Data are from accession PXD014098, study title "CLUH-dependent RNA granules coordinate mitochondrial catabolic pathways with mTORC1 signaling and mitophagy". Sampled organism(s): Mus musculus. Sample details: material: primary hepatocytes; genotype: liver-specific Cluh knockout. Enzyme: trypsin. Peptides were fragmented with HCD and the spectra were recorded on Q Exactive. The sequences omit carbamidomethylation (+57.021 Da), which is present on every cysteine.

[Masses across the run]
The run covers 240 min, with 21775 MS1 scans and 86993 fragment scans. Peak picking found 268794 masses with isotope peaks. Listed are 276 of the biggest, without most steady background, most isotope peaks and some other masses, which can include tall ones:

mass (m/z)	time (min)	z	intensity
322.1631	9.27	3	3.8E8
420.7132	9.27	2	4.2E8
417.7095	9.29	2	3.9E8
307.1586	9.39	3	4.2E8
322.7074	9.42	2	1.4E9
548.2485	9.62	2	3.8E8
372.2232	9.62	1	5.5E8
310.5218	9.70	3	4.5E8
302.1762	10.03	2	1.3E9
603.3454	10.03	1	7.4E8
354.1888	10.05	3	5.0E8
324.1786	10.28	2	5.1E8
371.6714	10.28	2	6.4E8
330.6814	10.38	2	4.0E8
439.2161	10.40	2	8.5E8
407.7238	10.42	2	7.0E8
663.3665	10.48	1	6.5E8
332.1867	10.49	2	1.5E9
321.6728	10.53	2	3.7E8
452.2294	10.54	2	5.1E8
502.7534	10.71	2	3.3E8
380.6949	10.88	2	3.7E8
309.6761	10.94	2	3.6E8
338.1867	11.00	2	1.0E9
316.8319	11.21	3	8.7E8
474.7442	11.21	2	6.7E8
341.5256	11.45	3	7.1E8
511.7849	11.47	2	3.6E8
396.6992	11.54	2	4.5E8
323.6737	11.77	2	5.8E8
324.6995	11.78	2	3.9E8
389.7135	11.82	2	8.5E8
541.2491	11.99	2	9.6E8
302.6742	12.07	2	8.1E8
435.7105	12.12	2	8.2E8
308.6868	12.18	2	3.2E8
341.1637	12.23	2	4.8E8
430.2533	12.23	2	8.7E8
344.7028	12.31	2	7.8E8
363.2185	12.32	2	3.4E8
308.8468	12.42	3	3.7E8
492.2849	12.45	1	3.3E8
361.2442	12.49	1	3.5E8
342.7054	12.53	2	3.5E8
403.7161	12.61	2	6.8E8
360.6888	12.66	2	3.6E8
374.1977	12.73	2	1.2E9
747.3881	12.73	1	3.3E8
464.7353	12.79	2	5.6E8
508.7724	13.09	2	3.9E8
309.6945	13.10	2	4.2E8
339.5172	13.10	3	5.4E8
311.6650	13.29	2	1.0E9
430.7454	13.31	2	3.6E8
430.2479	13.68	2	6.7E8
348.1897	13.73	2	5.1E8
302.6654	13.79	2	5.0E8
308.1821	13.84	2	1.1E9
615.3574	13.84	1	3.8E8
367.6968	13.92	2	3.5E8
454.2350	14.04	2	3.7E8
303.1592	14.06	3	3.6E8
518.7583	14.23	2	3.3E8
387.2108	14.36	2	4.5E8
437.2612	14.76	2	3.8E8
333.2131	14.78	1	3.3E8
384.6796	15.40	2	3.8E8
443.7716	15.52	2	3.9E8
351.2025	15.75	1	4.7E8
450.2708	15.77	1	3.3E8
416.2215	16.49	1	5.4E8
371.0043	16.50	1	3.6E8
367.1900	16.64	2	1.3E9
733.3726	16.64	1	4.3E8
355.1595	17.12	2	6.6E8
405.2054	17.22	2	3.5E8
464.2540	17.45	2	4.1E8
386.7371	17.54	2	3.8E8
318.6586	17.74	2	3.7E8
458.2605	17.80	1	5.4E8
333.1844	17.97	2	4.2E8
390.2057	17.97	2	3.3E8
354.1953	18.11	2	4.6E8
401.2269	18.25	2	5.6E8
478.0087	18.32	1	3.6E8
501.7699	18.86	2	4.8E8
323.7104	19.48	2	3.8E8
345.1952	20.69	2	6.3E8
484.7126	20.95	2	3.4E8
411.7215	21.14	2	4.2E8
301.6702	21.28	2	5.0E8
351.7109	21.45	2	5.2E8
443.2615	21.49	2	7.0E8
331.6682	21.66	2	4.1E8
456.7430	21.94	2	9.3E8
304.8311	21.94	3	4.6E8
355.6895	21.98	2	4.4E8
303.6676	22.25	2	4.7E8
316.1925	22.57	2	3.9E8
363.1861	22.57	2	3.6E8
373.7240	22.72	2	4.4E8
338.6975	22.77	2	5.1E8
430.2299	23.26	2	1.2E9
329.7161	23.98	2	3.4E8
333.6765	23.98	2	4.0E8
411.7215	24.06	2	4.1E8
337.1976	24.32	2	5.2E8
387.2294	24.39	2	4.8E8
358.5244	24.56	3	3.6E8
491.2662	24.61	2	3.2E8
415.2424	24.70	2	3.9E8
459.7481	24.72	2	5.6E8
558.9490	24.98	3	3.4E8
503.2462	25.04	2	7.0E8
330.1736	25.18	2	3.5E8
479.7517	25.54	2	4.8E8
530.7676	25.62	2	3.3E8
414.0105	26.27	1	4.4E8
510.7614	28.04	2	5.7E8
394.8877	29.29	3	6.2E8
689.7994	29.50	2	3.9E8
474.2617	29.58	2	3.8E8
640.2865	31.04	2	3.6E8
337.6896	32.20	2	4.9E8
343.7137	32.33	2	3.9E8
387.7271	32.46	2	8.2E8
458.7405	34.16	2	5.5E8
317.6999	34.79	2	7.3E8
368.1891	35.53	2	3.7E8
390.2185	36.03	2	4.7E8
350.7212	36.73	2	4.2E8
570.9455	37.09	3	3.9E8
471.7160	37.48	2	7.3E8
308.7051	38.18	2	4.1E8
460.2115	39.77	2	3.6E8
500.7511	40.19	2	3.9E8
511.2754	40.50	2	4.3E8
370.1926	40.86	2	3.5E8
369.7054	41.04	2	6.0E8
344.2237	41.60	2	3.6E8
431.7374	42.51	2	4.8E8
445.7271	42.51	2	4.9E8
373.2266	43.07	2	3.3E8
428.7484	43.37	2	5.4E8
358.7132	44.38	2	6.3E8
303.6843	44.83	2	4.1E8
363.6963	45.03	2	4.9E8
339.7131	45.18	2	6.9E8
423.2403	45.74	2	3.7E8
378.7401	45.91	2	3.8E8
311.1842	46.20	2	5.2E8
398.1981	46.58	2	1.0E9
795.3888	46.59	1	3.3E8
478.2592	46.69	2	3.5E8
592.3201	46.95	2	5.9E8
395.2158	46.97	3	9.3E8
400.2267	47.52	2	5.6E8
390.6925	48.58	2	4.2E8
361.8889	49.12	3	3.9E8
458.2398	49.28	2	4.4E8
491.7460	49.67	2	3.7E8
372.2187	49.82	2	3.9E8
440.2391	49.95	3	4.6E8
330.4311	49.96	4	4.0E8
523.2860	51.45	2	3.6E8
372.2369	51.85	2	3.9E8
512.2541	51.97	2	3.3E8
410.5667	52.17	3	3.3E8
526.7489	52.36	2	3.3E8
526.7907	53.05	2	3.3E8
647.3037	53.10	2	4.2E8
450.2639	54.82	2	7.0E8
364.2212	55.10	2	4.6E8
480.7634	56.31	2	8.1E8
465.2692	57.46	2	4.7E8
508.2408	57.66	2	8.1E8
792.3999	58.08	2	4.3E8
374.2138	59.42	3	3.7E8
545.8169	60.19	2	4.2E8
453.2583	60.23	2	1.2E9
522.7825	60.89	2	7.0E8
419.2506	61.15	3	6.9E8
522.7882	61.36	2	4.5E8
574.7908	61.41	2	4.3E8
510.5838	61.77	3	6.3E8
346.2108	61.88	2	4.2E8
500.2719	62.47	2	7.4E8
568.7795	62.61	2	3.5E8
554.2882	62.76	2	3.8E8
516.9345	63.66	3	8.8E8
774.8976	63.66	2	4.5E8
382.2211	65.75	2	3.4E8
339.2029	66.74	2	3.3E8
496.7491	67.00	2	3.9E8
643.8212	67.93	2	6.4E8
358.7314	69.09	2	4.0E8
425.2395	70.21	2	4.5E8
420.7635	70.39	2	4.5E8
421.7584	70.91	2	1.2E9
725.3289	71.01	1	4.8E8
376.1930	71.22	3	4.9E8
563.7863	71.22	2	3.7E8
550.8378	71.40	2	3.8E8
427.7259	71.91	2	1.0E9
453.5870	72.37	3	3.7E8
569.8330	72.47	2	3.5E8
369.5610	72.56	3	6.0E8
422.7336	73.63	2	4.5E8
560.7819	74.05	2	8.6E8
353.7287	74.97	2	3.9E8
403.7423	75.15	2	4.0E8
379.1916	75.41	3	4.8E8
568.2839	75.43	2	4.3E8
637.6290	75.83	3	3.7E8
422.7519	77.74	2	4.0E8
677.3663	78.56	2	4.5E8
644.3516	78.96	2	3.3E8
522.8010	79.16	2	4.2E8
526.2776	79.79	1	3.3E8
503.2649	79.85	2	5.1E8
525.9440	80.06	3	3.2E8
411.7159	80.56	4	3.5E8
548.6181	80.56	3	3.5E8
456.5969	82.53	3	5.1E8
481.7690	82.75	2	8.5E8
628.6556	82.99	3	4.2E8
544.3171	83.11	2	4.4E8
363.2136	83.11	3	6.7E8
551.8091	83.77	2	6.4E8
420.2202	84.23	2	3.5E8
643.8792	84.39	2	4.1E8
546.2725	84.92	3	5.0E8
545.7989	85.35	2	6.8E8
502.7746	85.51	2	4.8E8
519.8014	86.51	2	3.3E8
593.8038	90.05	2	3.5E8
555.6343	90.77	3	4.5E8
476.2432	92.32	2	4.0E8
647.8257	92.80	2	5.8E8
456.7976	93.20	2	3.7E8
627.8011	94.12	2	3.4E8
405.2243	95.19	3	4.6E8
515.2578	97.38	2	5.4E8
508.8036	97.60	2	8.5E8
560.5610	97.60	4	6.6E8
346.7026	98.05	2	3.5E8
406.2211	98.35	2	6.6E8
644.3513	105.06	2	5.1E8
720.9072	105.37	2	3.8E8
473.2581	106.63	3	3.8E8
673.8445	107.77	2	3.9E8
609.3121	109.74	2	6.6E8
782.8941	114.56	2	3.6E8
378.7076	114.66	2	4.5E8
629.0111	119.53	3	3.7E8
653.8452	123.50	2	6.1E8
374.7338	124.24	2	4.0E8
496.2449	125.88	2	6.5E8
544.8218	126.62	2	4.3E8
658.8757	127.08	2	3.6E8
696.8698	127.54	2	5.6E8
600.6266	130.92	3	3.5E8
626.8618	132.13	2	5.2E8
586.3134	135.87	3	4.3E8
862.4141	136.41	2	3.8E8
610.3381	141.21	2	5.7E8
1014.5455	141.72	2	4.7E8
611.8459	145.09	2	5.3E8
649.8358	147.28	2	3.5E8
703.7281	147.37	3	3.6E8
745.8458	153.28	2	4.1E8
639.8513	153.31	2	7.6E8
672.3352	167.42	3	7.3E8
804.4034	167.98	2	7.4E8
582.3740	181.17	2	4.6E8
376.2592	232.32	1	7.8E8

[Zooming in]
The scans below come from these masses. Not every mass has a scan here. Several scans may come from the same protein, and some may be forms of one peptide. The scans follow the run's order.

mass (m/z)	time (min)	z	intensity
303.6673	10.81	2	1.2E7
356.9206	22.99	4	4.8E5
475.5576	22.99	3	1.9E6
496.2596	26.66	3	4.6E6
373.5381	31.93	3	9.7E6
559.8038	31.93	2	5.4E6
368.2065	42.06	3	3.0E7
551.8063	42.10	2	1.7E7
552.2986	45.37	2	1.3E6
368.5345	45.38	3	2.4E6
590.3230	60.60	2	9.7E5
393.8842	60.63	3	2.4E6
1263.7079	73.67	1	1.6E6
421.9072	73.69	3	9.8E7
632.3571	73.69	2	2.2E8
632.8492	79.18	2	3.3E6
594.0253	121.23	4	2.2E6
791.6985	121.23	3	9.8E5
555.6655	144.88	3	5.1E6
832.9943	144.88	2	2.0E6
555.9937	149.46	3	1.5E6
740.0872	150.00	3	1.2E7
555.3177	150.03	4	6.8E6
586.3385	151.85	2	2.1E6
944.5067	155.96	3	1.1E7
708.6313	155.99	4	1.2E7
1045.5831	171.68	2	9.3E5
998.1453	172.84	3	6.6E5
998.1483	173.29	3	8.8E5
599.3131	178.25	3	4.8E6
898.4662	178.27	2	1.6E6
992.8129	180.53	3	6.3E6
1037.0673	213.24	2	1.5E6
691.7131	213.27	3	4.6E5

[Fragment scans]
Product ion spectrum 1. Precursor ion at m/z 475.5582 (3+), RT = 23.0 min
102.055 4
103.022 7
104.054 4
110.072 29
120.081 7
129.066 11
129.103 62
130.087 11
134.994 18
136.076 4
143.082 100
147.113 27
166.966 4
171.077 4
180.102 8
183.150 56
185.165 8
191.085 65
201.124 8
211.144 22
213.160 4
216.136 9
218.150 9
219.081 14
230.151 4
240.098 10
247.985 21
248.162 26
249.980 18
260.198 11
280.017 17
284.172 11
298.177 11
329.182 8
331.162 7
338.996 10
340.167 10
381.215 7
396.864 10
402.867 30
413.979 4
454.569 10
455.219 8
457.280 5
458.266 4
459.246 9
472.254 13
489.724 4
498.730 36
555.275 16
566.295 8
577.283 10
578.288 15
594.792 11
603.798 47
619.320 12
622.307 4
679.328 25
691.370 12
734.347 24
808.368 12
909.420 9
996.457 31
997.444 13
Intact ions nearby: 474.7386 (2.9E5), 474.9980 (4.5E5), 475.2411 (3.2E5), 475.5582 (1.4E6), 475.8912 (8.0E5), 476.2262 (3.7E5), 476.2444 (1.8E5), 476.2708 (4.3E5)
Top candidate: SMPLSTEGGGSHHK [99%]
From: Heterogeneous nuclear ribonucleoprotein L-like (Hnrnpll, Q921F4)
Peaks accounted for:
102.055: E immonium
104.054: M immonium
110.072: H immonium
129.103: y(1)-H2O
130.087: y(1)-NH3
147.113: y(1)
191.085: a(2)
219.081: b(2)
284.172: y(2)
298.177: PLS internal
331.162: y(7)-H2O++
340.167: y(7)++
402.867: y(12)+++
455.219: y(9)++
489.724: y(10)-H2O++
498.730: y(10)++
555.275: y(11)++
594.792: y(12)-H2O++
603.798: y(12)++
622.307: y(6)
679.328: y(7)
808.368: y(8)
909.420: y(9)
996.457: y(10)

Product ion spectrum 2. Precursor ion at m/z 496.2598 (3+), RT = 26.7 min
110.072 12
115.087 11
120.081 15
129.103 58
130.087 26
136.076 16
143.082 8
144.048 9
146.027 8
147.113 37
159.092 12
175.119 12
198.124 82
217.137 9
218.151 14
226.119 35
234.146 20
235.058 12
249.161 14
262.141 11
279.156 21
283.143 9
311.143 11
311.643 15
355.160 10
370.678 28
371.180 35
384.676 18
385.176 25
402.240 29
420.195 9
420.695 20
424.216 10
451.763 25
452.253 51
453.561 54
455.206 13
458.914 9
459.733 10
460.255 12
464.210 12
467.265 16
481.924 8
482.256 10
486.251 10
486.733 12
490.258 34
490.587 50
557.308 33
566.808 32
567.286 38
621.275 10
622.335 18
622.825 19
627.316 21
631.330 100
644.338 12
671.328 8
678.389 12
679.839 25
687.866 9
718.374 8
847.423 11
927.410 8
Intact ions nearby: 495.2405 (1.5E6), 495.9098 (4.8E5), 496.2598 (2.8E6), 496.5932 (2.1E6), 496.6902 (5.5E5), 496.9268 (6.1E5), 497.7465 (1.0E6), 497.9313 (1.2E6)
Top candidate: unidentified

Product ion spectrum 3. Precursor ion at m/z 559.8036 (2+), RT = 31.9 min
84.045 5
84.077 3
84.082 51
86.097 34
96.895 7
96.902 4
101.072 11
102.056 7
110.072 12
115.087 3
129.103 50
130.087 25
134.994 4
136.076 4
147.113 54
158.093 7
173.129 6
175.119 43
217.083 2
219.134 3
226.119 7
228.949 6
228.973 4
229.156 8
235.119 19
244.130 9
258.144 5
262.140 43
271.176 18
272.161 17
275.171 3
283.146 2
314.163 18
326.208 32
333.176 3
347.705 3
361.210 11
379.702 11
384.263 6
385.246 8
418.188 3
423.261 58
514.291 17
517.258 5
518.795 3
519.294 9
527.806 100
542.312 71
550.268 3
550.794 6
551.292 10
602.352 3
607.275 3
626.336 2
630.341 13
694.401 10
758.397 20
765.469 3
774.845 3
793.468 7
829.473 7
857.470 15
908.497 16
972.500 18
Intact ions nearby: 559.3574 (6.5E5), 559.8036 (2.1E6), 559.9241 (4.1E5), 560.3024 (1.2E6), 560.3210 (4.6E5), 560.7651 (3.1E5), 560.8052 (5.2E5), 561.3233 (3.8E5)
Top candidate: M[Oxidation]NRVLQVDK [99%]
From: L-gulonolactone oxidase (Gulo, P58710)
Peaks accounted for:
84.045: Q-NH3 immonium
84.082: K-NH3 immonium
86.097: L/I immonium
101.072: Q immonium
129.103: y(1)-H2O
130.087: y(1)-NH3
147.113: y(1)
244.130: y(2)-H2O
262.140: y(2)
361.210: y(3)
379.702: b(6)++
418.188: b(3)
517.258: b(4)
527.806: parent-CH4SO++
550.794: parent-H2O++
551.292: parent-NH3++
602.352: y(5)
630.341: b(5)
694.401: b(6)-CH4SO
758.397: b(6)
793.468: b(7)-CH4SO
829.473: a(7)
857.470: b(7)
908.497: b(8)-CH4SO
972.500: b(8)

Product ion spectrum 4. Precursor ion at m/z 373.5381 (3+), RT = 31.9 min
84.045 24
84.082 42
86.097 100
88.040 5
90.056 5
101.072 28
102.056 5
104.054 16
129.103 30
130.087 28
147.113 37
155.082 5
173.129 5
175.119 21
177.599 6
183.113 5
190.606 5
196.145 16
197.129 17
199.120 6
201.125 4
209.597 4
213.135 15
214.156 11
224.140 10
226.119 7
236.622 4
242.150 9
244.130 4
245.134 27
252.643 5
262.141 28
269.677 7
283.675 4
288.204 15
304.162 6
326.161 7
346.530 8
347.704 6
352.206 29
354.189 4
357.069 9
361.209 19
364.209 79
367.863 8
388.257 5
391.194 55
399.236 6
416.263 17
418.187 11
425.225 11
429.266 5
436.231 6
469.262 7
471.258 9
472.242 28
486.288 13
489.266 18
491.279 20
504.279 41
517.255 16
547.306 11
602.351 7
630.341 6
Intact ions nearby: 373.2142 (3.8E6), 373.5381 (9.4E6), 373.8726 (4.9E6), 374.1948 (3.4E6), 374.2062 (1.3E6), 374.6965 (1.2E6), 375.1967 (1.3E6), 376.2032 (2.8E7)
Same neutral mass as scan 3, at another charge and at about the same time. The peaks in common include scan 3's b(3), b(4), b(5), y(1), y(2), y(3) and y(5).
Top candidate: M[Oxidation]NRVLQVDK [99%]
From: L-gulonolactone oxidase (Gulo, P58710)
Peaks accounted for:
84.045: Q-NH3 immonium
84.082: K-NH3 immonium
86.097: L/I immonium
88.040: D immonium
101.072: Q immonium
104.054: M immonium
129.103: y(1)-H2O
130.087: y(1)-NH3
147.113: y(1)
209.597: b(3)++
236.622: y(4)-NH3++
244.130: y(2)-H2O
245.134: y(4)++
262.141: y(2)
352.206: parent-CH4SO+++
354.189: b(3)-CH4SO
361.209: y(3)
367.863: parent-NH3+++
418.187: b(3)
429.266: y(7)++
471.258: y(4)-H2O
472.242: y(4)-NH3
486.288: y(8)++
489.266: y(4)
517.255: b(4)
602.351: y(5)
630.341: b(5)

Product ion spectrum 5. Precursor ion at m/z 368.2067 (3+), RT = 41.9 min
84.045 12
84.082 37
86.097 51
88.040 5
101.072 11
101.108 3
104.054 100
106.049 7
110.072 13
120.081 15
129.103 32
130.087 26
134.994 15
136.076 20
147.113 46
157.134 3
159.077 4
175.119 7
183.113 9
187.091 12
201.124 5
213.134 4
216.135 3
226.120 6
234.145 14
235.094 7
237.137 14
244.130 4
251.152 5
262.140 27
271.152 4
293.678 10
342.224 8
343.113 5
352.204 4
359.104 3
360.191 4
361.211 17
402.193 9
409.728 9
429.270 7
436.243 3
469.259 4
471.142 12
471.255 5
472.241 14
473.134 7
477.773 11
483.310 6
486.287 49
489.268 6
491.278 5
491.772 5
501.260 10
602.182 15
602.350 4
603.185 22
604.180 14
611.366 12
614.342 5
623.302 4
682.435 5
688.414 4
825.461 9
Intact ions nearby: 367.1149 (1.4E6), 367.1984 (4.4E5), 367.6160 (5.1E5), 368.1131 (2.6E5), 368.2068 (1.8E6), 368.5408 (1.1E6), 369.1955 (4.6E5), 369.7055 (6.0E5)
Compared with scan 4, this peptide measures about 15.99 Da lighter. Recurring here: that scan's y(1), y(2), y(3), y(4), y(5), y(7)++ and y(8)++. Moved by the same mass: scan 4's b(3) to 402.193, b(4) to 501.260, b(5) to 614.342.
Top candidate: MNRVLQVDK [99%]
From: L-gulonolactone oxidase (Gulo, P58710)
Peaks accounted for:
84.045: Q-NH3 immonium
84.082: K-NH3 immonium
86.097: L/I immonium
88.040: D immonium
101.072: Q immonium
101.108: K immonium
104.054: M immonium
129.103: y(1)-H2O
130.087: y(1)-NH3
147.113: y(1)
244.130: y(2)-H2O
262.140: y(2)
271.152: NR internal
361.211: y(3)
402.193: b(3)
429.270: y(7)++
471.255: y(4)-H2O
472.241: y(4)-NH3
477.773: y(8)-NH3++
486.287: y(8)++
489.268: y(4)
501.260: b(4)
602.350: y(5)
614.342: b(5)

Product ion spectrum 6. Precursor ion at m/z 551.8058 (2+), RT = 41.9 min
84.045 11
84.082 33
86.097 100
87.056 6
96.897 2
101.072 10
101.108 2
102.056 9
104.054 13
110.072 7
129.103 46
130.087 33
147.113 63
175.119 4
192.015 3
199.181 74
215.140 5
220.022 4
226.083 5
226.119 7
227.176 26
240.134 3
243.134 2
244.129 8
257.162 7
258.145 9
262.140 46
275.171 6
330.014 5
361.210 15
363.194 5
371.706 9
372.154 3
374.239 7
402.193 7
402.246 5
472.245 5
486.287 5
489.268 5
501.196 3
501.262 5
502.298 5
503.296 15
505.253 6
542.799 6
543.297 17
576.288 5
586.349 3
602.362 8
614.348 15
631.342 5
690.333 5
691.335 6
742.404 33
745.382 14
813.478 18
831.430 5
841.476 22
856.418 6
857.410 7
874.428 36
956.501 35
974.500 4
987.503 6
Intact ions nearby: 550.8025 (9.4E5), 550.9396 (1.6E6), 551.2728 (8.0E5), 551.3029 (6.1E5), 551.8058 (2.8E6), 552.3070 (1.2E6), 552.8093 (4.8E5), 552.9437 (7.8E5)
Same neutral mass as scan 5, in a different charge state and at about the same time. Shared peaks include that scan's b(3), b(4), b(5), y(1), y(2), y(3), y(4) and y(8)++.
Top candidate: MNRVLQVDK [99%]
From: L-gulonolactone oxidase (Gulo, P58710)
Peaks accounted for:
84.045: Q-NH3 immonium
84.082: K-NH3 immonium
86.097: L/I immonium
87.056: N immonium
101.072: Q immonium
101.108: K immonium
104.054: M immonium
129.103: y(1)-H2O
130.087: y(1)-NH3
147.113: y(1)
244.129: y(2)-H2O
262.140: y(2)
361.210: y(3)
363.194: b(6)-NH3++
371.706: b(6)++
402.193: b(3)
472.245: y(4)-NH3
486.287: y(8)++
489.268: y(4)
501.262: b(4)
542.799: parent-H2O++
543.297: parent-NH3++
586.349: a(5)
614.348: b(5)
742.404: b(6)
813.478: a(7)
841.476: b(7)
956.501: b(8)
Likely co-fragmented peptide: RFNSANEDNVTQVR [z=3] - y(1) 175.119, y(3) 402.246, y(4) 503.296, b(4) 505.253, b(5) 576.288, y(5) 602.362, b(6) 690.333, y(7) 831.430

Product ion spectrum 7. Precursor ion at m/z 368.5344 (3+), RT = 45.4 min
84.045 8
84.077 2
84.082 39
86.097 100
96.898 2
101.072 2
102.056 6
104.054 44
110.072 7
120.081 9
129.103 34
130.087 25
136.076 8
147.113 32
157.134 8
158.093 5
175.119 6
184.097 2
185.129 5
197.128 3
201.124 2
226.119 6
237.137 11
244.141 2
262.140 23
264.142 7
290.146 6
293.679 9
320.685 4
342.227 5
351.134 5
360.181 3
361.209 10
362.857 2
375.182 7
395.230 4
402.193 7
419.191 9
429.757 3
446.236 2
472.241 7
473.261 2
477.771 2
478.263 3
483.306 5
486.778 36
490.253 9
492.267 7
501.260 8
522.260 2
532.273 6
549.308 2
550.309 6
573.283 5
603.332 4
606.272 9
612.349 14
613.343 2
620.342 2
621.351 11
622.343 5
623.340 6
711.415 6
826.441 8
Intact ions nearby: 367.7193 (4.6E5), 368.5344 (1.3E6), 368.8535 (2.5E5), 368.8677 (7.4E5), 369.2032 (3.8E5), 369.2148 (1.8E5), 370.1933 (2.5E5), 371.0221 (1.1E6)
Against scan 5, this peptide measures about 0.98 Da heavier. The peaks in common include that scan's b(3), b(4), y(1), y(2) and y(3). Shifted by that mass, divided by the ion's charge: scan 5's y(4) to 490.253, y(5) to 603.332, y(7)++ to 429.757, y(8)++ to 486.778.
Top candidate: MNRVLQ[Deamidated]VDK [99%]
From: L-gulonolactone oxidase (Gulo, P58710)
Peaks accounted for:
84.082: K-NH3 immonium
86.097: L/I immonium
104.054: M immonium
129.103: y(1)-H2O
130.087: y(1)-NH3
147.113: y(1)
262.140: y(2)
361.209: y(3)
362.857: parent-NH3+++
402.193: b(3)
429.757: y(7)++
472.241: y(4)-H2O
477.771: y(8)-H2O++
478.263: y(8)-NH3++
483.306: NRVL internal
486.778: y(8)++
490.253: y(4)
501.260: b(4)
603.332: y(5)

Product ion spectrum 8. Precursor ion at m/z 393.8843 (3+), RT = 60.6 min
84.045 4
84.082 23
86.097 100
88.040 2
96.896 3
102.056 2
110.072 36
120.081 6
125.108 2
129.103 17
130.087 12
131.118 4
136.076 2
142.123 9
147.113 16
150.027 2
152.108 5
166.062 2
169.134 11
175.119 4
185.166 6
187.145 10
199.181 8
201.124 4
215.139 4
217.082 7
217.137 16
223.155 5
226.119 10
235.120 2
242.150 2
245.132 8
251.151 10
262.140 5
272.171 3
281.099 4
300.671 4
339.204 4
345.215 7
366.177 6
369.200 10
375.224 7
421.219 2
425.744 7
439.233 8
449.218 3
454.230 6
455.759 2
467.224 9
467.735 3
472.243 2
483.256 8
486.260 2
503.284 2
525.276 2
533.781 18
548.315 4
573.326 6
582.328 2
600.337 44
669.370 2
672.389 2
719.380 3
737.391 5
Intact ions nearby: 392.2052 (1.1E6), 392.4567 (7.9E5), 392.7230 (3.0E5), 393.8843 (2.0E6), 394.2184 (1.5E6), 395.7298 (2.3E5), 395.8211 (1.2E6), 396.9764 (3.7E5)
Top candidate: LTDLHPQLDK [99%]
From: L-gulonolactone oxidase (Gulo, P58710)
Peaks accounted for:
84.045: Q-NH3 immonium
84.082: K-NH3 immonium
86.097: L/I immonium
88.040: D immonium
110.072: H immonium
129.103: y(1)-H2O
130.087: y(1)-NH3
147.113: y(1)
187.145: a(2)
215.139: b(2)
217.082: TD internal
223.155: LH-CO internal
226.119: PQ internal
235.120: HP internal
242.150: QL internal
251.151: LH internal
262.140: y(2)
300.671: y(5)++
339.204: PQL internal
366.177: DLH internal
369.200: y(6)++
375.224: y(3)
425.744: y(7)++
454.230: PQLD internal
467.224: TDLH internal
483.256: y(8)++
486.260: y(4)-NH3
503.284: y(4)
533.781: y(9)++
582.328: y(5)-H2O
600.337: y(5)
719.380: y(6)-H2O
737.391: y(6)

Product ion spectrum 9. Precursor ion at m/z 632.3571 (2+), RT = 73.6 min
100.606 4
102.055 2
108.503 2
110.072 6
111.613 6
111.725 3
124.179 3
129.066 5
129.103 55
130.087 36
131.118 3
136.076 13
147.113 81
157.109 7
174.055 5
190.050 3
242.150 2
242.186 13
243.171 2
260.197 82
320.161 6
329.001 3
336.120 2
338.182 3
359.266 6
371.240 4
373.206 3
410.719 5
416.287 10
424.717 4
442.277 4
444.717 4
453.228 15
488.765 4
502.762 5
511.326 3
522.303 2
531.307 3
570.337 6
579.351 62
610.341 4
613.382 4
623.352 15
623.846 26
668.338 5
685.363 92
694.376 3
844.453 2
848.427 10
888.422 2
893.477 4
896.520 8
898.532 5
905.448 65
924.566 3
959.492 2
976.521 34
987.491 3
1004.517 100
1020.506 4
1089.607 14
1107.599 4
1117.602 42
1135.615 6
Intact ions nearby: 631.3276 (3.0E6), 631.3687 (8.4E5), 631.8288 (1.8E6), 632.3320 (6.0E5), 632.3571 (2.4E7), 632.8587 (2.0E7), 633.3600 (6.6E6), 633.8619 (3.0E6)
Top candidate: RTIAQDYGVLK [99%]
From: Peroxiredoxin-1 (Prdx1, P35700)
Peaks accounted for:
129.103: y(1)-H2O
130.087: y(1)-NH3
136.076: Y immonium
147.113: y(1)
242.186: y(2)-H2O
243.171: y(2)-NH3
260.197: y(2)
320.161: YGV internal
336.120: DYG internal
359.266: y(3)
371.240: b(3)
416.287: y(4)
424.717: b(7)++
442.277: b(4)
444.717: b(8)-NH3++
453.228: b(8)++
502.762: b(9)++
570.337: b(5)
579.351: y(5)
623.352: parent-H2O++
623.846: parent-NH3++
668.338: b(6)-NH3
685.363: b(6)
694.376: y(6)
848.427: b(7)
888.422: b(8)-NH3
893.477: y(8)
905.448: b(8)
976.521: a(9)
987.491: b(9)-NH3
1004.517: b(9)
1089.607: a(10)
1107.599: y(10)
1117.602: b(10)

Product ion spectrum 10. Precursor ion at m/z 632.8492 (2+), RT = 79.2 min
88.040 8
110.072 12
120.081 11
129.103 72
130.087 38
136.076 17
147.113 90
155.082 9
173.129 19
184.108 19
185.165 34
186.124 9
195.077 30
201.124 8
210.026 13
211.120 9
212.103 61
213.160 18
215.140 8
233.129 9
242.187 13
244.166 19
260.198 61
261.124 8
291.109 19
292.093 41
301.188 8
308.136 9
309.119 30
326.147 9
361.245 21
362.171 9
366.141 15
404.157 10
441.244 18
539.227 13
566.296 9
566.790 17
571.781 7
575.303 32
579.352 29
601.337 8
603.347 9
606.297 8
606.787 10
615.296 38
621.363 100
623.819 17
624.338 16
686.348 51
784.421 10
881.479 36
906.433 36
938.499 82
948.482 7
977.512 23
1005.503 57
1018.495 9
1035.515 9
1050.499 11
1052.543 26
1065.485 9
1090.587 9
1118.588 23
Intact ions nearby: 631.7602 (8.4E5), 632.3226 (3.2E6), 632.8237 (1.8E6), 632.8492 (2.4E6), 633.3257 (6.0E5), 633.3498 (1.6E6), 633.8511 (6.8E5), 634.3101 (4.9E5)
Compared with scan 9, the neutral mass is about 0.98 Da heavier. Shared peaks include scan 9's y(1), y(2) and y(5). Shifted by that mass: that scan's b(6) to 686.348, b(8) to 906.433, b(9) to 1005.503, b(10) to 1118.588.
Top candidate: RTIAQ[Deamidated]DYGVLK [70%]
From: Peroxiredoxin-1 (Prdx1, P35700), if the peptide is right
Peaks accounted for:
88.040: D immonium
129.103: y(1)-H2O
130.087: y(1)-NH3
136.076: Y immonium
147.113: y(1)
242.187: y(2)-H2O
260.198: y(2)
579.352: y(5)
624.338: parent-NH3++
686.348: b(6)
906.433: b(8)
977.512: a(9)
1005.503: b(9)
1090.587: y(10)-H2O
1118.588: b(10)

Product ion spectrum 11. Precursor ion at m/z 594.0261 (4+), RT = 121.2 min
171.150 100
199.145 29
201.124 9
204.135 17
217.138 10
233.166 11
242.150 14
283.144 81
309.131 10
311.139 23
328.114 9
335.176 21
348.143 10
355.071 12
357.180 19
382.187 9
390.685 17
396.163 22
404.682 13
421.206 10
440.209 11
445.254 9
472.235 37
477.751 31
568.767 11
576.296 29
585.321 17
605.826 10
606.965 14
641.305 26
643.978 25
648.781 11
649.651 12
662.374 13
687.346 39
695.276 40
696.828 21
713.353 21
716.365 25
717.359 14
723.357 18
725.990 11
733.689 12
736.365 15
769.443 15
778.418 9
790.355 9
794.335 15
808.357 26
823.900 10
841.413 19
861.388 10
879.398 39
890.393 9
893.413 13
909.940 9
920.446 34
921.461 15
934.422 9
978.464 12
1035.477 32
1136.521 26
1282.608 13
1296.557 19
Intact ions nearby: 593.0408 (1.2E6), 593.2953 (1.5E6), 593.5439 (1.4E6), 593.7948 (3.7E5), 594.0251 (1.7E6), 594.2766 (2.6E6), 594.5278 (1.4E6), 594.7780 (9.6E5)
Top candidate: VVGGGHSPSDIACTDGFMIHMGK [99%]
From: L-gulonolactone oxidase (Gulo, P58710)
Peaks accounted for:
171.150: a(2)
199.145: b(2)
204.135: y(2)
309.131: GGGH internal
335.176: y(3)
472.235: y(4)
568.767: y(10)++
576.296: b(7)-H2O
585.321: y(5)
648.781: y(11)++
716.365: y(6)
890.393: y(16)++
893.413: b(10)
920.446: y(8)
1035.477: y(9)
1136.521: y(10)
1296.557: y(11)

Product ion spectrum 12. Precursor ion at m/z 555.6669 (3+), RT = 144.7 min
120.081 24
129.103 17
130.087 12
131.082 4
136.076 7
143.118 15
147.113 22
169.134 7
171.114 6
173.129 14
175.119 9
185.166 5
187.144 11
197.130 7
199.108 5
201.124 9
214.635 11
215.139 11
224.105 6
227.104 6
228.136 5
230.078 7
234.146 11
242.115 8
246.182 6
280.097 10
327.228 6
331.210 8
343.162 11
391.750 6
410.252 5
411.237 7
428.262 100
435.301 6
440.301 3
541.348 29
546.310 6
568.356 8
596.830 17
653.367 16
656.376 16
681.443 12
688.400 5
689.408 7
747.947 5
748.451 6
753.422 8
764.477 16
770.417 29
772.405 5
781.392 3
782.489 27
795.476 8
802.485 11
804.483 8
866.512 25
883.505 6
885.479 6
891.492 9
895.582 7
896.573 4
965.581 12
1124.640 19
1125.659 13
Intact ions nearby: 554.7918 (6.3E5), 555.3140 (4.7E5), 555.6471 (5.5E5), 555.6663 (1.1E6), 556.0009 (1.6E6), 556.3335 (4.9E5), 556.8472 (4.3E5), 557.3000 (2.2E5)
Top candidate: GILRQITINDLPVGR [99%]
From: Peroxiredoxin-1 (Prdx1, P35700)
Peaks accounted for:
143.118: a(2)
169.134: PV-CO internal
171.114: b(2)
175.119: y(1)
187.144: IT-CO internal
197.130: PV internal
214.635: y(4)++
215.139: IT internal
228.136: IN internal
230.078: ND internal
331.210: y(3)
343.162: IND internal
391.750: b(7)++
410.252: y(4)-H2O
411.237: y(4)-NH3
428.262: y(4)
440.301: b(4)
541.348: y(5)
568.356: b(5)
656.376: y(6)
681.443: b(6)
747.947: y(13)++
748.451: y(13)++ isotope
764.477: b(7)-H2O
770.417: y(7)
782.489: b(7)
795.476: y(14)-H2O++
804.483: y(14)++
883.505: y(8)
895.582: b(8)
1124.640: b(10)

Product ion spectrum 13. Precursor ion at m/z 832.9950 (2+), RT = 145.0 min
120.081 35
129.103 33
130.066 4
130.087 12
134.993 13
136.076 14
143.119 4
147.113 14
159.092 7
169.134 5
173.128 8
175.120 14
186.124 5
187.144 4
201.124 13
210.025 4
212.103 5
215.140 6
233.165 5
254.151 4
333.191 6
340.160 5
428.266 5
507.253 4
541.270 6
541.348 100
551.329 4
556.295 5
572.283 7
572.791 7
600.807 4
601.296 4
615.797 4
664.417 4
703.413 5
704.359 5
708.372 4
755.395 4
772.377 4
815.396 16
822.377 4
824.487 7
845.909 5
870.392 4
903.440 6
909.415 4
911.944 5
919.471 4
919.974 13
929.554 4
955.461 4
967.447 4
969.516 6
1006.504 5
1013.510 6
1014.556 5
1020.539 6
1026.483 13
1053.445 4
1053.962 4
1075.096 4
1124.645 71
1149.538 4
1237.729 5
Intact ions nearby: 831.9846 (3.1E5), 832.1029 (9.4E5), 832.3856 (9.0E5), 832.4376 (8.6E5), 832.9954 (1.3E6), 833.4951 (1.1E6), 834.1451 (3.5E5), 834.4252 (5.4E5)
Same neutral mass as scan 12, at another charge and at about the same time. Shared peaks include scan 12's b(10), y(1), y(4) and y(5).
Top candidate: GILRQITINDLPVGR [60%]
From: Peroxiredoxin-1 (Prdx1, P35700), if the peptide is right
Peaks accounted for:
143.119: a(2)
175.120: y(1)
254.151: PVG internal
428.266: y(4)
541.348: y(5)
551.329: b(5)-NH3
664.417: b(6)-NH3
824.487: parent-NH3++
1124.645: b(10)
1237.729: b(11)

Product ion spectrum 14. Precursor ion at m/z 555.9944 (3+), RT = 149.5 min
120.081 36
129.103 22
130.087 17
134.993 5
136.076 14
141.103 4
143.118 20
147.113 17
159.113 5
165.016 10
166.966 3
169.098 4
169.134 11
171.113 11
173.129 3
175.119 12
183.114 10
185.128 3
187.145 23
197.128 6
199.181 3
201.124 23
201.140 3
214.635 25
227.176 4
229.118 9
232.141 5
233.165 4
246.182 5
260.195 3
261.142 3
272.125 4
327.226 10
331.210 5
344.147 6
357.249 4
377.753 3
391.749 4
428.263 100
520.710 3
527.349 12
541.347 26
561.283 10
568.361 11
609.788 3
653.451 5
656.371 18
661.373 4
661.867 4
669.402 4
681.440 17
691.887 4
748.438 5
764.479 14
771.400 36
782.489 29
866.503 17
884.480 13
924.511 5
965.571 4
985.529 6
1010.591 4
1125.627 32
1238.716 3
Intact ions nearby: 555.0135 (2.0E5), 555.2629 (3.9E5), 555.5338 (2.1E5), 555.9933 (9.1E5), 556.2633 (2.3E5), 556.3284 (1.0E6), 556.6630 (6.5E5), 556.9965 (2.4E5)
Against scan 12, this peptide measures about 0.98 Da heavier. Shared peaks include scan 12's b(7), b(7)++, y(1), y(3), y(4), y(4)++, y(5) and y(6). Shifted by that mass, divided by the ion's charge: scan 12's b(10) to 1125.627, y(7) to 771.400, y(8) to 884.480, y(13)++ to 748.438.
Top candidate: GILRQITIN[Deamidated]DLPVGR [99%]
From: Peroxiredoxin-1 (Prdx1, P35700)
Peaks accounted for:
143.118: a(2)
169.134: PV-CO internal
171.113: b(2)
175.119: y(1)
197.128: PV internal
199.181: IL-CO internal
201.124: IN[Deamidated]-CO internal
214.635: y(4)++
227.176: IL internal
229.118: IN[Deamidated] internal
232.141: y(2)
331.210: y(3)
344.147: IN[Deamidated]D internal
391.749: b(7)++
428.263: y(4)
541.347: y(5)
568.361: b(5)
653.451: a(6)
656.371: y(6)
681.440: b(6)
691.887: y(12)++
748.438: y(13)++
764.479: b(7)-H2O
771.400: y(7)
782.489: b(7)
884.480: y(8)
985.529: y(9)
1010.591: b(9)
1125.627: b(10)
1238.716: b(11)

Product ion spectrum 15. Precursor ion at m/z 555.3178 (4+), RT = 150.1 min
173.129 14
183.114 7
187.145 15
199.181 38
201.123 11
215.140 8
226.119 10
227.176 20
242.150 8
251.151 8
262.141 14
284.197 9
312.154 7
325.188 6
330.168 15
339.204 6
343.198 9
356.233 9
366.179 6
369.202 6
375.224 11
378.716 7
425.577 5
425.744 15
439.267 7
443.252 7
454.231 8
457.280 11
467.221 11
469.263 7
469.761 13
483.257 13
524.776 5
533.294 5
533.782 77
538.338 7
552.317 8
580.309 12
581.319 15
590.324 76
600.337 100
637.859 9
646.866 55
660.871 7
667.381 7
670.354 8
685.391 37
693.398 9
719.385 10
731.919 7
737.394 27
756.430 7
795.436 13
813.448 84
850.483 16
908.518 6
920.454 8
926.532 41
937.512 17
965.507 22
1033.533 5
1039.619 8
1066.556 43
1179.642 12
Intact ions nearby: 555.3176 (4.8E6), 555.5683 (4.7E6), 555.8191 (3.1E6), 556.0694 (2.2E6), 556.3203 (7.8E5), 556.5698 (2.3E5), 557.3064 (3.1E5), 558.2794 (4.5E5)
Compared with scan 8, the neutral mass is about 1038.61 Da heavier. Shared peaks include that scan's y(2), y(3), y(5), y(6), y(6)++, y(7)++, y(8)++ and y(9)++.
Top candidate: KQVTVEAGILLTDLHPQLDK [99%]
From: L-gulonolactone oxidase (Gulo, P58710)
Peaks accounted for:
173.129: VT-CO internal
183.114: VT-H2O internal
187.145: LT-CO internal
199.181: IL-CO internal
201.123: VT internal
215.140: LT internal
226.119: PQ internal
227.176: IL internal
242.150: QL internal
251.151: LH internal
262.141: y(2)
284.197: GIL internal
312.154: TVE-H2O internal
330.168: TVE internal
339.204: b(3)-NH3
343.198: b(6)++
356.233: b(3)
366.179: DLH internal
369.202: y(6)++
375.224: y(3)
378.716: b(7)++
425.744: y(7)++
439.267: b(4)-H2O
443.252: LLTD internal
454.231: PQLD internal
457.280: b(4)
483.257: y(8)++
524.776: y(9)-H2O++
533.782: y(9)++
538.338: b(5)-H2O
581.319: y(10)-H2O++
590.324: y(10)++
600.337: y(5)
637.859: y(11)-H2O++
646.866: y(11)++
667.381: b(6)-H2O
685.391: b(6)
719.385: y(6)-H2O
731.919: y(13)++
737.394: y(6)
756.430: b(7)
795.436: b(8)-H2O
813.448: b(8)
850.483: y(7)
908.518: b(9)-H2O
926.532: b(9)
965.507: y(8)
1039.619: b(10)
1066.556: y(9)
1179.642: y(10)

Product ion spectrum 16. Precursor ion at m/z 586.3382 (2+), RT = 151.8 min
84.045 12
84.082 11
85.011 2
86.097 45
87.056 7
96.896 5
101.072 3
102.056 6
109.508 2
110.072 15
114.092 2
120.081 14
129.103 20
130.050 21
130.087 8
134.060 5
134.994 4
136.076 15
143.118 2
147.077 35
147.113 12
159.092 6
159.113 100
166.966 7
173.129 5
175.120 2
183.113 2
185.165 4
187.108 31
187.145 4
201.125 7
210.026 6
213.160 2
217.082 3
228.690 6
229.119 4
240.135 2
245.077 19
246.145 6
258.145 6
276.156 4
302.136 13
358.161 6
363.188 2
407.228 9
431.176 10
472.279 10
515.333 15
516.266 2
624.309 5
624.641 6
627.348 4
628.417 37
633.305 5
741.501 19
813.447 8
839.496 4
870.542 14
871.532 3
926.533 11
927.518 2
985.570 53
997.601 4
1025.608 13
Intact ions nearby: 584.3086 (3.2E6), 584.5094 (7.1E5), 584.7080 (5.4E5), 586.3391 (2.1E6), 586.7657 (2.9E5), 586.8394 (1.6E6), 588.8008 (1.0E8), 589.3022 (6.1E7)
Top candidate: SVDEIIRLVQ [99%]
From: Peroxiredoxin-1 (Prdx1, P35700)
Peaks accounted for:
84.045: E-H2O immonium
86.097: L/I immonium
101.072: Q immonium
102.056: E immonium
130.050: y(1)-NH3
147.077: y(1)
159.113: a(2)
185.165: LV-CO internal
187.108: b(2)
213.160: LV internal
217.082: DE-CO internal
229.119: y(2)-NH3
245.077: DE internal
246.145: y(2)
302.136: b(3)
358.161: DEI internal
407.228: b(7)++
431.176: b(4)
515.333: y(4)
628.417: y(5)
741.501: y(6)
813.447: b(7)
870.542: y(7)
926.533: b(8)
985.570: y(8)
997.601: a(9)
1025.608: b(9)

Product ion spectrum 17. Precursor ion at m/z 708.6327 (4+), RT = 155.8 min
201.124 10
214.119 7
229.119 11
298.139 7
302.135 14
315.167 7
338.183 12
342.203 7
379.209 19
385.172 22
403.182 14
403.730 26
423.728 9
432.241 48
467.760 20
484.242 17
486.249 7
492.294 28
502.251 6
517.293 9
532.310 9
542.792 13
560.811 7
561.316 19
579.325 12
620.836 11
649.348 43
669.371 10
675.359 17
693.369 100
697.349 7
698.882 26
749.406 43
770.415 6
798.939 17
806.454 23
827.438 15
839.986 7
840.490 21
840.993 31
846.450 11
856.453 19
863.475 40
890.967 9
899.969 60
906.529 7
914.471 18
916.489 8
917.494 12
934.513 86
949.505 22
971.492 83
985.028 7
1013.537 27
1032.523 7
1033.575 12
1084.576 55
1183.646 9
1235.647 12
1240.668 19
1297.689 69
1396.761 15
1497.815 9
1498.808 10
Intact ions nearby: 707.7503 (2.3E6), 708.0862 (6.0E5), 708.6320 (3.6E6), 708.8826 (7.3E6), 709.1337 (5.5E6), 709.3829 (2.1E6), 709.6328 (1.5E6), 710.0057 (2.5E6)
Top candidate: HGLALSNLGAVSDVTVGGVIGSGTHNTGIK [99%]
From: L-gulonolactone oxidase (Gulo, P58710)
Peaks accounted for:
201.124: y(4)-NH3++
214.119: VGG internal
302.135: VSD internal
315.167: LSN internal
338.183: b(7)-H2O++
379.209: b(4)
403.182: SDVT internal
403.730: b(8)++
423.728: b(9)-NH3++
432.241: b(9)++
467.760: b(10)++
486.249: y(10)++
492.294: b(5)
517.293: b(11)++
532.310: y(5)
542.792: y(11)++
560.811: b(12)++
561.316: b(6)-H2O
579.325: b(6)
620.836: y(13)++
649.348: y(14)++
669.371: y(6)
675.359: b(7)-H2O
693.369: b(7)
698.882: y(15)++
749.406: y(16)++
770.415: y(7)
798.939: y(17)++
806.454: b(8)
827.438: y(8)
846.450: b(9)-NH3
856.453: y(18)++
863.475: b(9)
890.967: y(19)-H2O++
899.969: y(19)++
914.471: y(9)
917.494: b(10)-NH3
934.513: b(10)
949.505: y(20)++
971.492: y(10)
985.028: y(21)++
1013.537: y(22)++
1033.575: b(11)
1084.576: y(11)
1183.646: y(12)
1235.647: b(13)
1240.668: y(13)
1297.689: y(14)
1396.761: y(15)
1497.815: y(16)
1498.808: y(16) isotope

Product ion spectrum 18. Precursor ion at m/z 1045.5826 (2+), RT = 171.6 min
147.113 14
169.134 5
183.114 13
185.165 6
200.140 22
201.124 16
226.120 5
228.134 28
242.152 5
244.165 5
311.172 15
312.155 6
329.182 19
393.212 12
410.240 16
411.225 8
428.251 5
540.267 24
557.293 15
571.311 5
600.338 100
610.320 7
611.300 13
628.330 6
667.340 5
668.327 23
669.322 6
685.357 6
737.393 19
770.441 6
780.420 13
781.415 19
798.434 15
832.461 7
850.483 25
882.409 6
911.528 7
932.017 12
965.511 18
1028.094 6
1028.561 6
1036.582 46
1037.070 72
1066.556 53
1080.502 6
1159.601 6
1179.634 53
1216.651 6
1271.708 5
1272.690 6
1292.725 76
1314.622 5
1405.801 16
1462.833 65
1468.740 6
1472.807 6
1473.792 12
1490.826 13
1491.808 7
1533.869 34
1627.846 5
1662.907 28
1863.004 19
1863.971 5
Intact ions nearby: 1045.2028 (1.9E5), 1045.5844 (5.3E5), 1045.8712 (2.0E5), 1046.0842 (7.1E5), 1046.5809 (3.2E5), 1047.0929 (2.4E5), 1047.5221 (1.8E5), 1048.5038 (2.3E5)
Compared with scan 15, the neutral mass is about 128.09 Da lighter. The peaks in common include that scan's y(5), y(6), y(7), y(8), y(9) and y(10). Shifted by that mass: that scan's b(3) to 228.134 (b(2) here), b(4) to 329.182 (b(3) here), b(6) to 557.293 (b(5) here), b(7) to 628.330 (b(6) here), b(8) to 685.357 (b(7) here).
Top candidate: QVTVEAGILLTDLHPQLDK [99%]
From: L-gulonolactone oxidase (Gulo, P58710)
Peaks accounted for:
147.113: y(1)
183.114: VT-H2O internal
200.140: a(2)
201.124: VT internal
226.120: PQ internal
228.134: b(2)
242.152: QL internal
311.172: b(3)-H2O
312.155: b(3)-NH3
329.182: b(3)
410.240: b(4)-H2O
411.225: b(4)-NH3
428.251: b(4)
540.267: b(5)-NH3
557.293: b(5)
600.338: y(5)
610.320: b(6)-H2O
611.300: b(6)-NH3
628.330: b(6)
667.340: b(7)-H2O
668.327: b(7)-NH3
685.357: b(7)
737.393: y(6)
770.441: a(8)
780.420: b(8)-H2O
781.415: b(8)-NH3
798.434: b(8)
832.461: y(7)-H2O
850.483: y(7)
911.528: b(9)
932.017: y(17)++
965.511: y(8)
1036.582: parent-H2O++
1037.070: parent-NH3++
1066.556: y(9)
1179.634: y(10)
1292.725: y(11)
1405.801: y(12)
1462.833: y(13)
1472.807: b(14)-H2O
1473.792: b(14)-NH3
1490.826: b(14)
1533.869: y(14)
1662.907: y(15)
1863.004: y(17)

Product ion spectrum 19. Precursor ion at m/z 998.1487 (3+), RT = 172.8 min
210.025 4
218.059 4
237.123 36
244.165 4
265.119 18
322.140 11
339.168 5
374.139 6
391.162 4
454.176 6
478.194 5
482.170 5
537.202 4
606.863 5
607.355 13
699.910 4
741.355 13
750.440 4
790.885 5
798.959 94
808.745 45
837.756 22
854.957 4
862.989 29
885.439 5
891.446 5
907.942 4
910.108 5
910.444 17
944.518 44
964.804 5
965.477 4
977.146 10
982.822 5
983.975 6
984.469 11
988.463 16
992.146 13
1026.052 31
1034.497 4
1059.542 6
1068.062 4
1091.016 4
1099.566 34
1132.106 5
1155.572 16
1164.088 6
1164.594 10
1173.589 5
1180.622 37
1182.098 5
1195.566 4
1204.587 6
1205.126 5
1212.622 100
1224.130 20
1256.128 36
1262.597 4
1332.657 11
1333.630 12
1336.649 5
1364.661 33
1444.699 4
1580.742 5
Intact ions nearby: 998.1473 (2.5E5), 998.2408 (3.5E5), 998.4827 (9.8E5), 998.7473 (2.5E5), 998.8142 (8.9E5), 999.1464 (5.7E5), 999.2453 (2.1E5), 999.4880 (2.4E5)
Top candidate: TYGCSPEM[Oxidation]YYQPTSVGEVREVLALAR [99%]
From: L-gulonolactone oxidase (Gulo, P58710)
Peaks accounted for:
218.059: GC internal
237.123: a(2)
265.119: b(2)
322.140: b(3)
374.139: PEM[Oxidation] internal
454.176: a(4)
482.170: b(4)
537.202: PEM[Oxidation]Y internal
606.863: y(11)++
699.910: y(13)++
750.440: y(14)++
798.959: y(15)++
862.989: y(16)++
910.108: y(24)+++
910.444: y(24)+++ isotope
944.518: y(17)++
992.146: parent-H2O+++
1026.052: y(18)++
1099.566: y(19)++
1155.572: y(20)-NH3++
1164.088: y(20)++
1164.594: y(20)++ isotope
1180.622: y(21)-CH4SO++
1212.622: y(21)++
1224.130: y(22)-CH4SO++
1256.128: y(22)++
1332.657: y(24)-CH4SO++
1364.661: y(24)++

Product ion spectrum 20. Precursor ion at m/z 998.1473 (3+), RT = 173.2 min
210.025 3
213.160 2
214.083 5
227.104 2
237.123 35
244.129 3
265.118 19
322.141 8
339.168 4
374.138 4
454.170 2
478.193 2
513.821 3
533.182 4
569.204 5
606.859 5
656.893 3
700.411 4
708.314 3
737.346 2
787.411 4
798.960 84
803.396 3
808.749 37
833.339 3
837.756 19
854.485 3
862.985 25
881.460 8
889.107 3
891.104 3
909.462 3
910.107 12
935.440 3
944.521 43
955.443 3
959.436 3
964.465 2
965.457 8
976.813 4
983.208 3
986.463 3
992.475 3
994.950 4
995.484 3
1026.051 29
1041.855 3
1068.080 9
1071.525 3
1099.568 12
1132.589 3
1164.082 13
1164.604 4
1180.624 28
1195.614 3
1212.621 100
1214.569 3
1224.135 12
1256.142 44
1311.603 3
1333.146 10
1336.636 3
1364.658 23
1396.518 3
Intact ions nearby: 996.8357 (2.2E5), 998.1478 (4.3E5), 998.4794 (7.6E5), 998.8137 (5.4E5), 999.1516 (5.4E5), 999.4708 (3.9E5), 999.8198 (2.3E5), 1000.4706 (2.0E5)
The same precursor as scan 19 and at about the same time. The peaks in common include that scan's y(17)++, y(18)++, y(19)++, y(20)++, y(21)++, y(22)++, y(24)++ and y(24)+++.
Top candidate: TYGCSPEM[Oxidation]YYQPTSVGEVREVLALAR [90%]
From: L-gulonolactone oxidase (Gulo, P58710)
Peaks accounted for:
213.160: VL internal
227.104: PE internal
237.123: a(2)
244.129: SVG internal
265.118: b(2)
322.141: b(3)
374.138: PEM[Oxidation] internal
513.821: y(9)++
569.204: b(5)
606.859: y(11)++
798.960: y(15)++
854.485: y(16)-NH3++
862.985: y(16)++
891.104: y(23)+++
910.107: y(24)+++
944.521: y(17)++
964.465: y(25)+++
976.813: parent-CH4SO+++
992.475: parent-NH3+++
1026.051: y(18)++
1099.568: y(19)++
1164.082: y(20)++
1180.624: y(21)-CH4SO++
1212.621: y(21)++
1224.135: y(22)-CH4SO++
1256.142: y(22)++
1364.658: y(24)++
1396.518: b(11)

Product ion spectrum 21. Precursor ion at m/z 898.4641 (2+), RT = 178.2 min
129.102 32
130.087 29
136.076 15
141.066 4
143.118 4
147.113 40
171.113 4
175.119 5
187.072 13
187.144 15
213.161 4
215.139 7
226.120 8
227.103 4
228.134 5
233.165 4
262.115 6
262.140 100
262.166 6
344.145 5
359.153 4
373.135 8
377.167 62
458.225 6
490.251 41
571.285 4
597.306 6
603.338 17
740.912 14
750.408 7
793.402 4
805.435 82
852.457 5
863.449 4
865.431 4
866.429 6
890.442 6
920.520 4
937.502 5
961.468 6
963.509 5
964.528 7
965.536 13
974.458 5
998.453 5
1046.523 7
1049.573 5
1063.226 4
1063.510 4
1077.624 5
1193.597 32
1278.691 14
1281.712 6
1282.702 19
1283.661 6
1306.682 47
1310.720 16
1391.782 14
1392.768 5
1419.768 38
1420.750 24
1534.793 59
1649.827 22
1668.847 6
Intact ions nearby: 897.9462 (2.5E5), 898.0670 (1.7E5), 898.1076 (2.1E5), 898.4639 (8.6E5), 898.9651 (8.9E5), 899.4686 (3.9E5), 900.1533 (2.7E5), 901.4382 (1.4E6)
Top candidate: ADEGISFRGLFIIDDK [99%]
From: Peroxiredoxin-1 (Prdx1, P35700)
Peaks accounted for:
129.102: y(1)-H2O
130.087: y(1)-NH3
143.118: GI-CO internal
147.113: y(1)
171.113: GI internal
187.072: b(2)
262.140: y(2)
344.145: IDD internal
359.153: y(3)-H2O
373.135: b(4)
377.167: y(3)
458.225: b(9)-H2O++
490.251: y(4)
597.306: b(11)++
603.338: y(5)
740.912: y(13)++
750.408: y(6)
805.435: y(14)++
920.520: y(8)
1046.523: b(10)
1193.597: b(11)
1278.691: a(12)
1306.682: b(12)
1310.720: y(11)
1419.768: b(13)
1534.793: b(14)
1649.827: b(15)

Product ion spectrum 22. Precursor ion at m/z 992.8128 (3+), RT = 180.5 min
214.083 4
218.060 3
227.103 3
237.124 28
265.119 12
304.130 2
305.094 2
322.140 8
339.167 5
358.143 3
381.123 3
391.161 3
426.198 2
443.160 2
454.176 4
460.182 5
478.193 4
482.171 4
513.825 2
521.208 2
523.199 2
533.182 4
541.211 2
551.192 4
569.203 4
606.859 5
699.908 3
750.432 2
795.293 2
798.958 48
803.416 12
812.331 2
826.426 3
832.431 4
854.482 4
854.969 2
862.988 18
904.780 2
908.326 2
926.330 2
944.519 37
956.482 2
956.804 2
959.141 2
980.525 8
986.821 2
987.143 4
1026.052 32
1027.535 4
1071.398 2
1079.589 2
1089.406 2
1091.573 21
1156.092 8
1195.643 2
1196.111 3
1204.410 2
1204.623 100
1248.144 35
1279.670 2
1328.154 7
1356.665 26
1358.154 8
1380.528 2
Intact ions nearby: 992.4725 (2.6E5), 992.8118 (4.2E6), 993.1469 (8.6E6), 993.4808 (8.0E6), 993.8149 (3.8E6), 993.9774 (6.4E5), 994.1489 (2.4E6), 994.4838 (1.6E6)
Against scan 20, the neutral mass is about 16.00 Da lighter. The peaks in common include scan 20's b(3), b(5), y(9)++, y(11)++, y(15)++, y(16)++, y(17)++ and y(18)++. Moved by the same mass, divided by the ion's charge: scan 20's b(11) to 1380.528, y(19)++ to 1091.573, y(20)++ to 1156.092, y(21)++ to 1204.623, y(22)++ to 1248.144.
Top candidate: TYGCSPEMYYQPTSVGEVREVLALAR [99%]
From: L-gulonolactone oxidase (Gulo, P58710)
Peaks accounted for:
218.060: GC internal
227.103: PE internal
237.124: a(2)
265.119: b(2)
304.130: b(3)-H2O
305.094: GCS internal
322.140: b(3)
358.143: PEM internal
381.123: YGC internal
454.176: a(4)
482.171: b(4)
513.825: y(9)++
521.208: PEMY internal
541.211: a(5)
551.192: b(5)-H2O
569.203: b(5)
606.859: y(11)++
699.908: y(13)++
750.432: y(14)++
795.293: b(7)
798.958: y(15)++
812.331: PEMYYQ internal
854.482: y(16)-NH3++
862.988: y(16)++
904.780: y(24)+++
908.326: b(8)-H2O
944.519: y(17)++
987.143: parent-NH3+++
1026.052: y(18)++
1071.398: b(9)-H2O
1089.406: b(9)
1091.573: y(19)++
1156.092: y(20)++
1196.111: y(21)-NH3++
1204.623: y(21)++
1248.144: y(22)++
1328.154: y(23)++
1356.665: y(24)++
1380.528: b(11)

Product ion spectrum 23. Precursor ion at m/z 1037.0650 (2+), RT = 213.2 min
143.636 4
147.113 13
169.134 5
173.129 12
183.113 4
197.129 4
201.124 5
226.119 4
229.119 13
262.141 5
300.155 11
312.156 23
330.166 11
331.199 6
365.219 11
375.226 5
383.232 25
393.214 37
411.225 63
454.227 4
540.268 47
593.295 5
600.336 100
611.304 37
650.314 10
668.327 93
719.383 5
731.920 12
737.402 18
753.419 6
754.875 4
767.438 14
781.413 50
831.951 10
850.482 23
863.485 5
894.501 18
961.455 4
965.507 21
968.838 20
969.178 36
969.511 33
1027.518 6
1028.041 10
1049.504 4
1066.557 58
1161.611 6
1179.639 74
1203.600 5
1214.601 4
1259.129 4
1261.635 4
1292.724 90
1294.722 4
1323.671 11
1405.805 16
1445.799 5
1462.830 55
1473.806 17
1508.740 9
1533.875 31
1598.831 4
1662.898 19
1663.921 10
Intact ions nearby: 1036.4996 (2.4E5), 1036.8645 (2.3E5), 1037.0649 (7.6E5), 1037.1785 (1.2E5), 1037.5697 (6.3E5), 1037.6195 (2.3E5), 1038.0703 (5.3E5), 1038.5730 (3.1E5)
Compared with scan 18, the neutral mass is about 17.04 Da lighter. Recurring here: that scan's y(8), y(9), y(10), y(11), y(12), y(13), y(14) and y(15). Shifted by that mass: that scan's b(4) to 411.225, b(5) to 540.268, b(6) to 611.304, b(7) to 668.327, b(8) to 781.413.
Top candidate: [Gln->pyro-Glu]-QVTVEAGILLTDLHPQLDK [99%]
From: L-gulonolactone oxidase (Gulo, P58710)
Peaks accounted for:
147.113: y(1)
173.129: VT-CO internal
183.113: a(2)
201.124: VT internal
226.119: PQ internal
229.119: VE internal
262.141: y(2)
300.155: VEA internal
312.156: b(3)
330.166: TVE internal
375.226: y(3)
383.232: a(4)
393.214: b(4)-H2O
411.225: b(4)
540.268: b(5)
593.295: b(6)-H2O
600.336: y(5)
611.304: b(6)
650.314: b(7)-H2O
668.327: b(7)
719.383: y(6)-H2O
731.920: y(13)++
737.402: y(6)
753.419: a(8)
767.438: y(14)++
781.413: b(8)
831.951: y(15)++
850.482: y(7)
894.501: b(9)
965.507: y(8)
1066.557: y(9)
1179.639: y(10)
1292.724: y(11)
1405.805: y(12)
1445.799: y(13)-NH3
1462.830: y(13)
1473.806: b(14)
1533.875: y(14)
1662.898: y(15)

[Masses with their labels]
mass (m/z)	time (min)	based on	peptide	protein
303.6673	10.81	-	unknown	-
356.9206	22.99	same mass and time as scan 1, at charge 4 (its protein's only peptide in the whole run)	SMPLSTEGGGSHHK	Hnrnpll (rests on one peptide)
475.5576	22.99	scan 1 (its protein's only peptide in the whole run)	SMPLSTEGGGSHHK	Hnrnpll (rests on one peptide)
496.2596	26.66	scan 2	unknown	-
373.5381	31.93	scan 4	M[Oxidation]NRVLQVDK	Gulo
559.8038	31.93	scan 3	M[Oxidation]NRVLQVDK	Gulo
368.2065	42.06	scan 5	MNRVLQVDK	Gulo
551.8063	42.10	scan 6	MNRVLQVDK	Gulo
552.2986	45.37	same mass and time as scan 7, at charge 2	MNRVLQ[Deamidated]VDK	Gulo
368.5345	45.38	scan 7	MNRVLQ[Deamidated]VDK	Gulo
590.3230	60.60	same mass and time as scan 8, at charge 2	LTDLHPQLDK	Gulo
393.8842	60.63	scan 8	LTDLHPQLDK	Gulo
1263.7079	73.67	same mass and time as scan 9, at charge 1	RTIAQDYGVLK	Prdx1
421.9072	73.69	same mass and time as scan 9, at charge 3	RTIAQDYGVLK	Prdx1
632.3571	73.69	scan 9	RTIAQDYGVLK	Prdx1
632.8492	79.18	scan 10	RTIAQ[Deamidated]DYGVLK (uncertain)	Prdx1, if the peptide is right
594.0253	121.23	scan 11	VVGGGHSPSDIACTDGFMIHMGK	Gulo
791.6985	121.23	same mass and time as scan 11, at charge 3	VVGGGHSPSDIACTDGFMIHMGK	Gulo
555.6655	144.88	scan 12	GILRQITINDLPVGR	Prdx1
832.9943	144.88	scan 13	GILRQITINDLPVGR (uncertain)	Prdx1, if the peptide is right
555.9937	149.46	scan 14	GILRQITIN[Deamidated]DLPVGR	Prdx1
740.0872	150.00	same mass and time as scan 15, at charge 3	KQVTVEAGILLTDLHPQLDK	Gulo
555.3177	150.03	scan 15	KQVTVEAGILLTDLHPQLDK	Gulo
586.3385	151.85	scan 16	SVDEIIRLVQ	Prdx1
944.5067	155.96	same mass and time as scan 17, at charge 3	HGLALSNLGAVSDVTVGGVIGSGTHNTGIK	Gulo
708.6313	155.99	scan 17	HGLALSNLGAVSDVTVGGVIGSGTHNTGIK	Gulo
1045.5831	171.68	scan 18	QVTVEAGILLTDLHPQLDK	Gulo
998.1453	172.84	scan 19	TYGCSPEM[Oxidation]YYQPTSVGEVREVLALAR	Gulo
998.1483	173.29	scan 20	TYGCSPEM[Oxidation]YYQPTSVGEVREVLALAR	Gulo
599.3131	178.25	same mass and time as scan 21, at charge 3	ADEGISFRGLFIIDDK	Prdx1
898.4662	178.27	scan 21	ADEGISFRGLFIIDDK	Prdx1
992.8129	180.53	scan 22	TYGCSPEMYYQPTSVGEVREVLALAR	Gulo
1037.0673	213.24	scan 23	[Gln->pyro-Glu]-QVTVEAGILLTDLHPQLDK	Gulo
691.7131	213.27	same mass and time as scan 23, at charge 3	[Gln->pyro-Glu]-QVTVEAGILLTDLHPQLDK	Gulo

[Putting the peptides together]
- Scans 3, 4, 5, 6, 7, 8, 11, 15, 17, 18, 19, 20, 22 and 23: 7 peptides of L-gulonolactone oxidase (Gulo, P58710). These scans cover residues 16-41, 49-80 and 83-132 of its 440 residues.
- Scans 9, 12, 14, 16 and 21: 4 peptides of Peroxiredoxin-1 (Prdx1, P35700). These scans cover residues 110-161 of its 199 residues. Scans 10 and 13 may belong here too.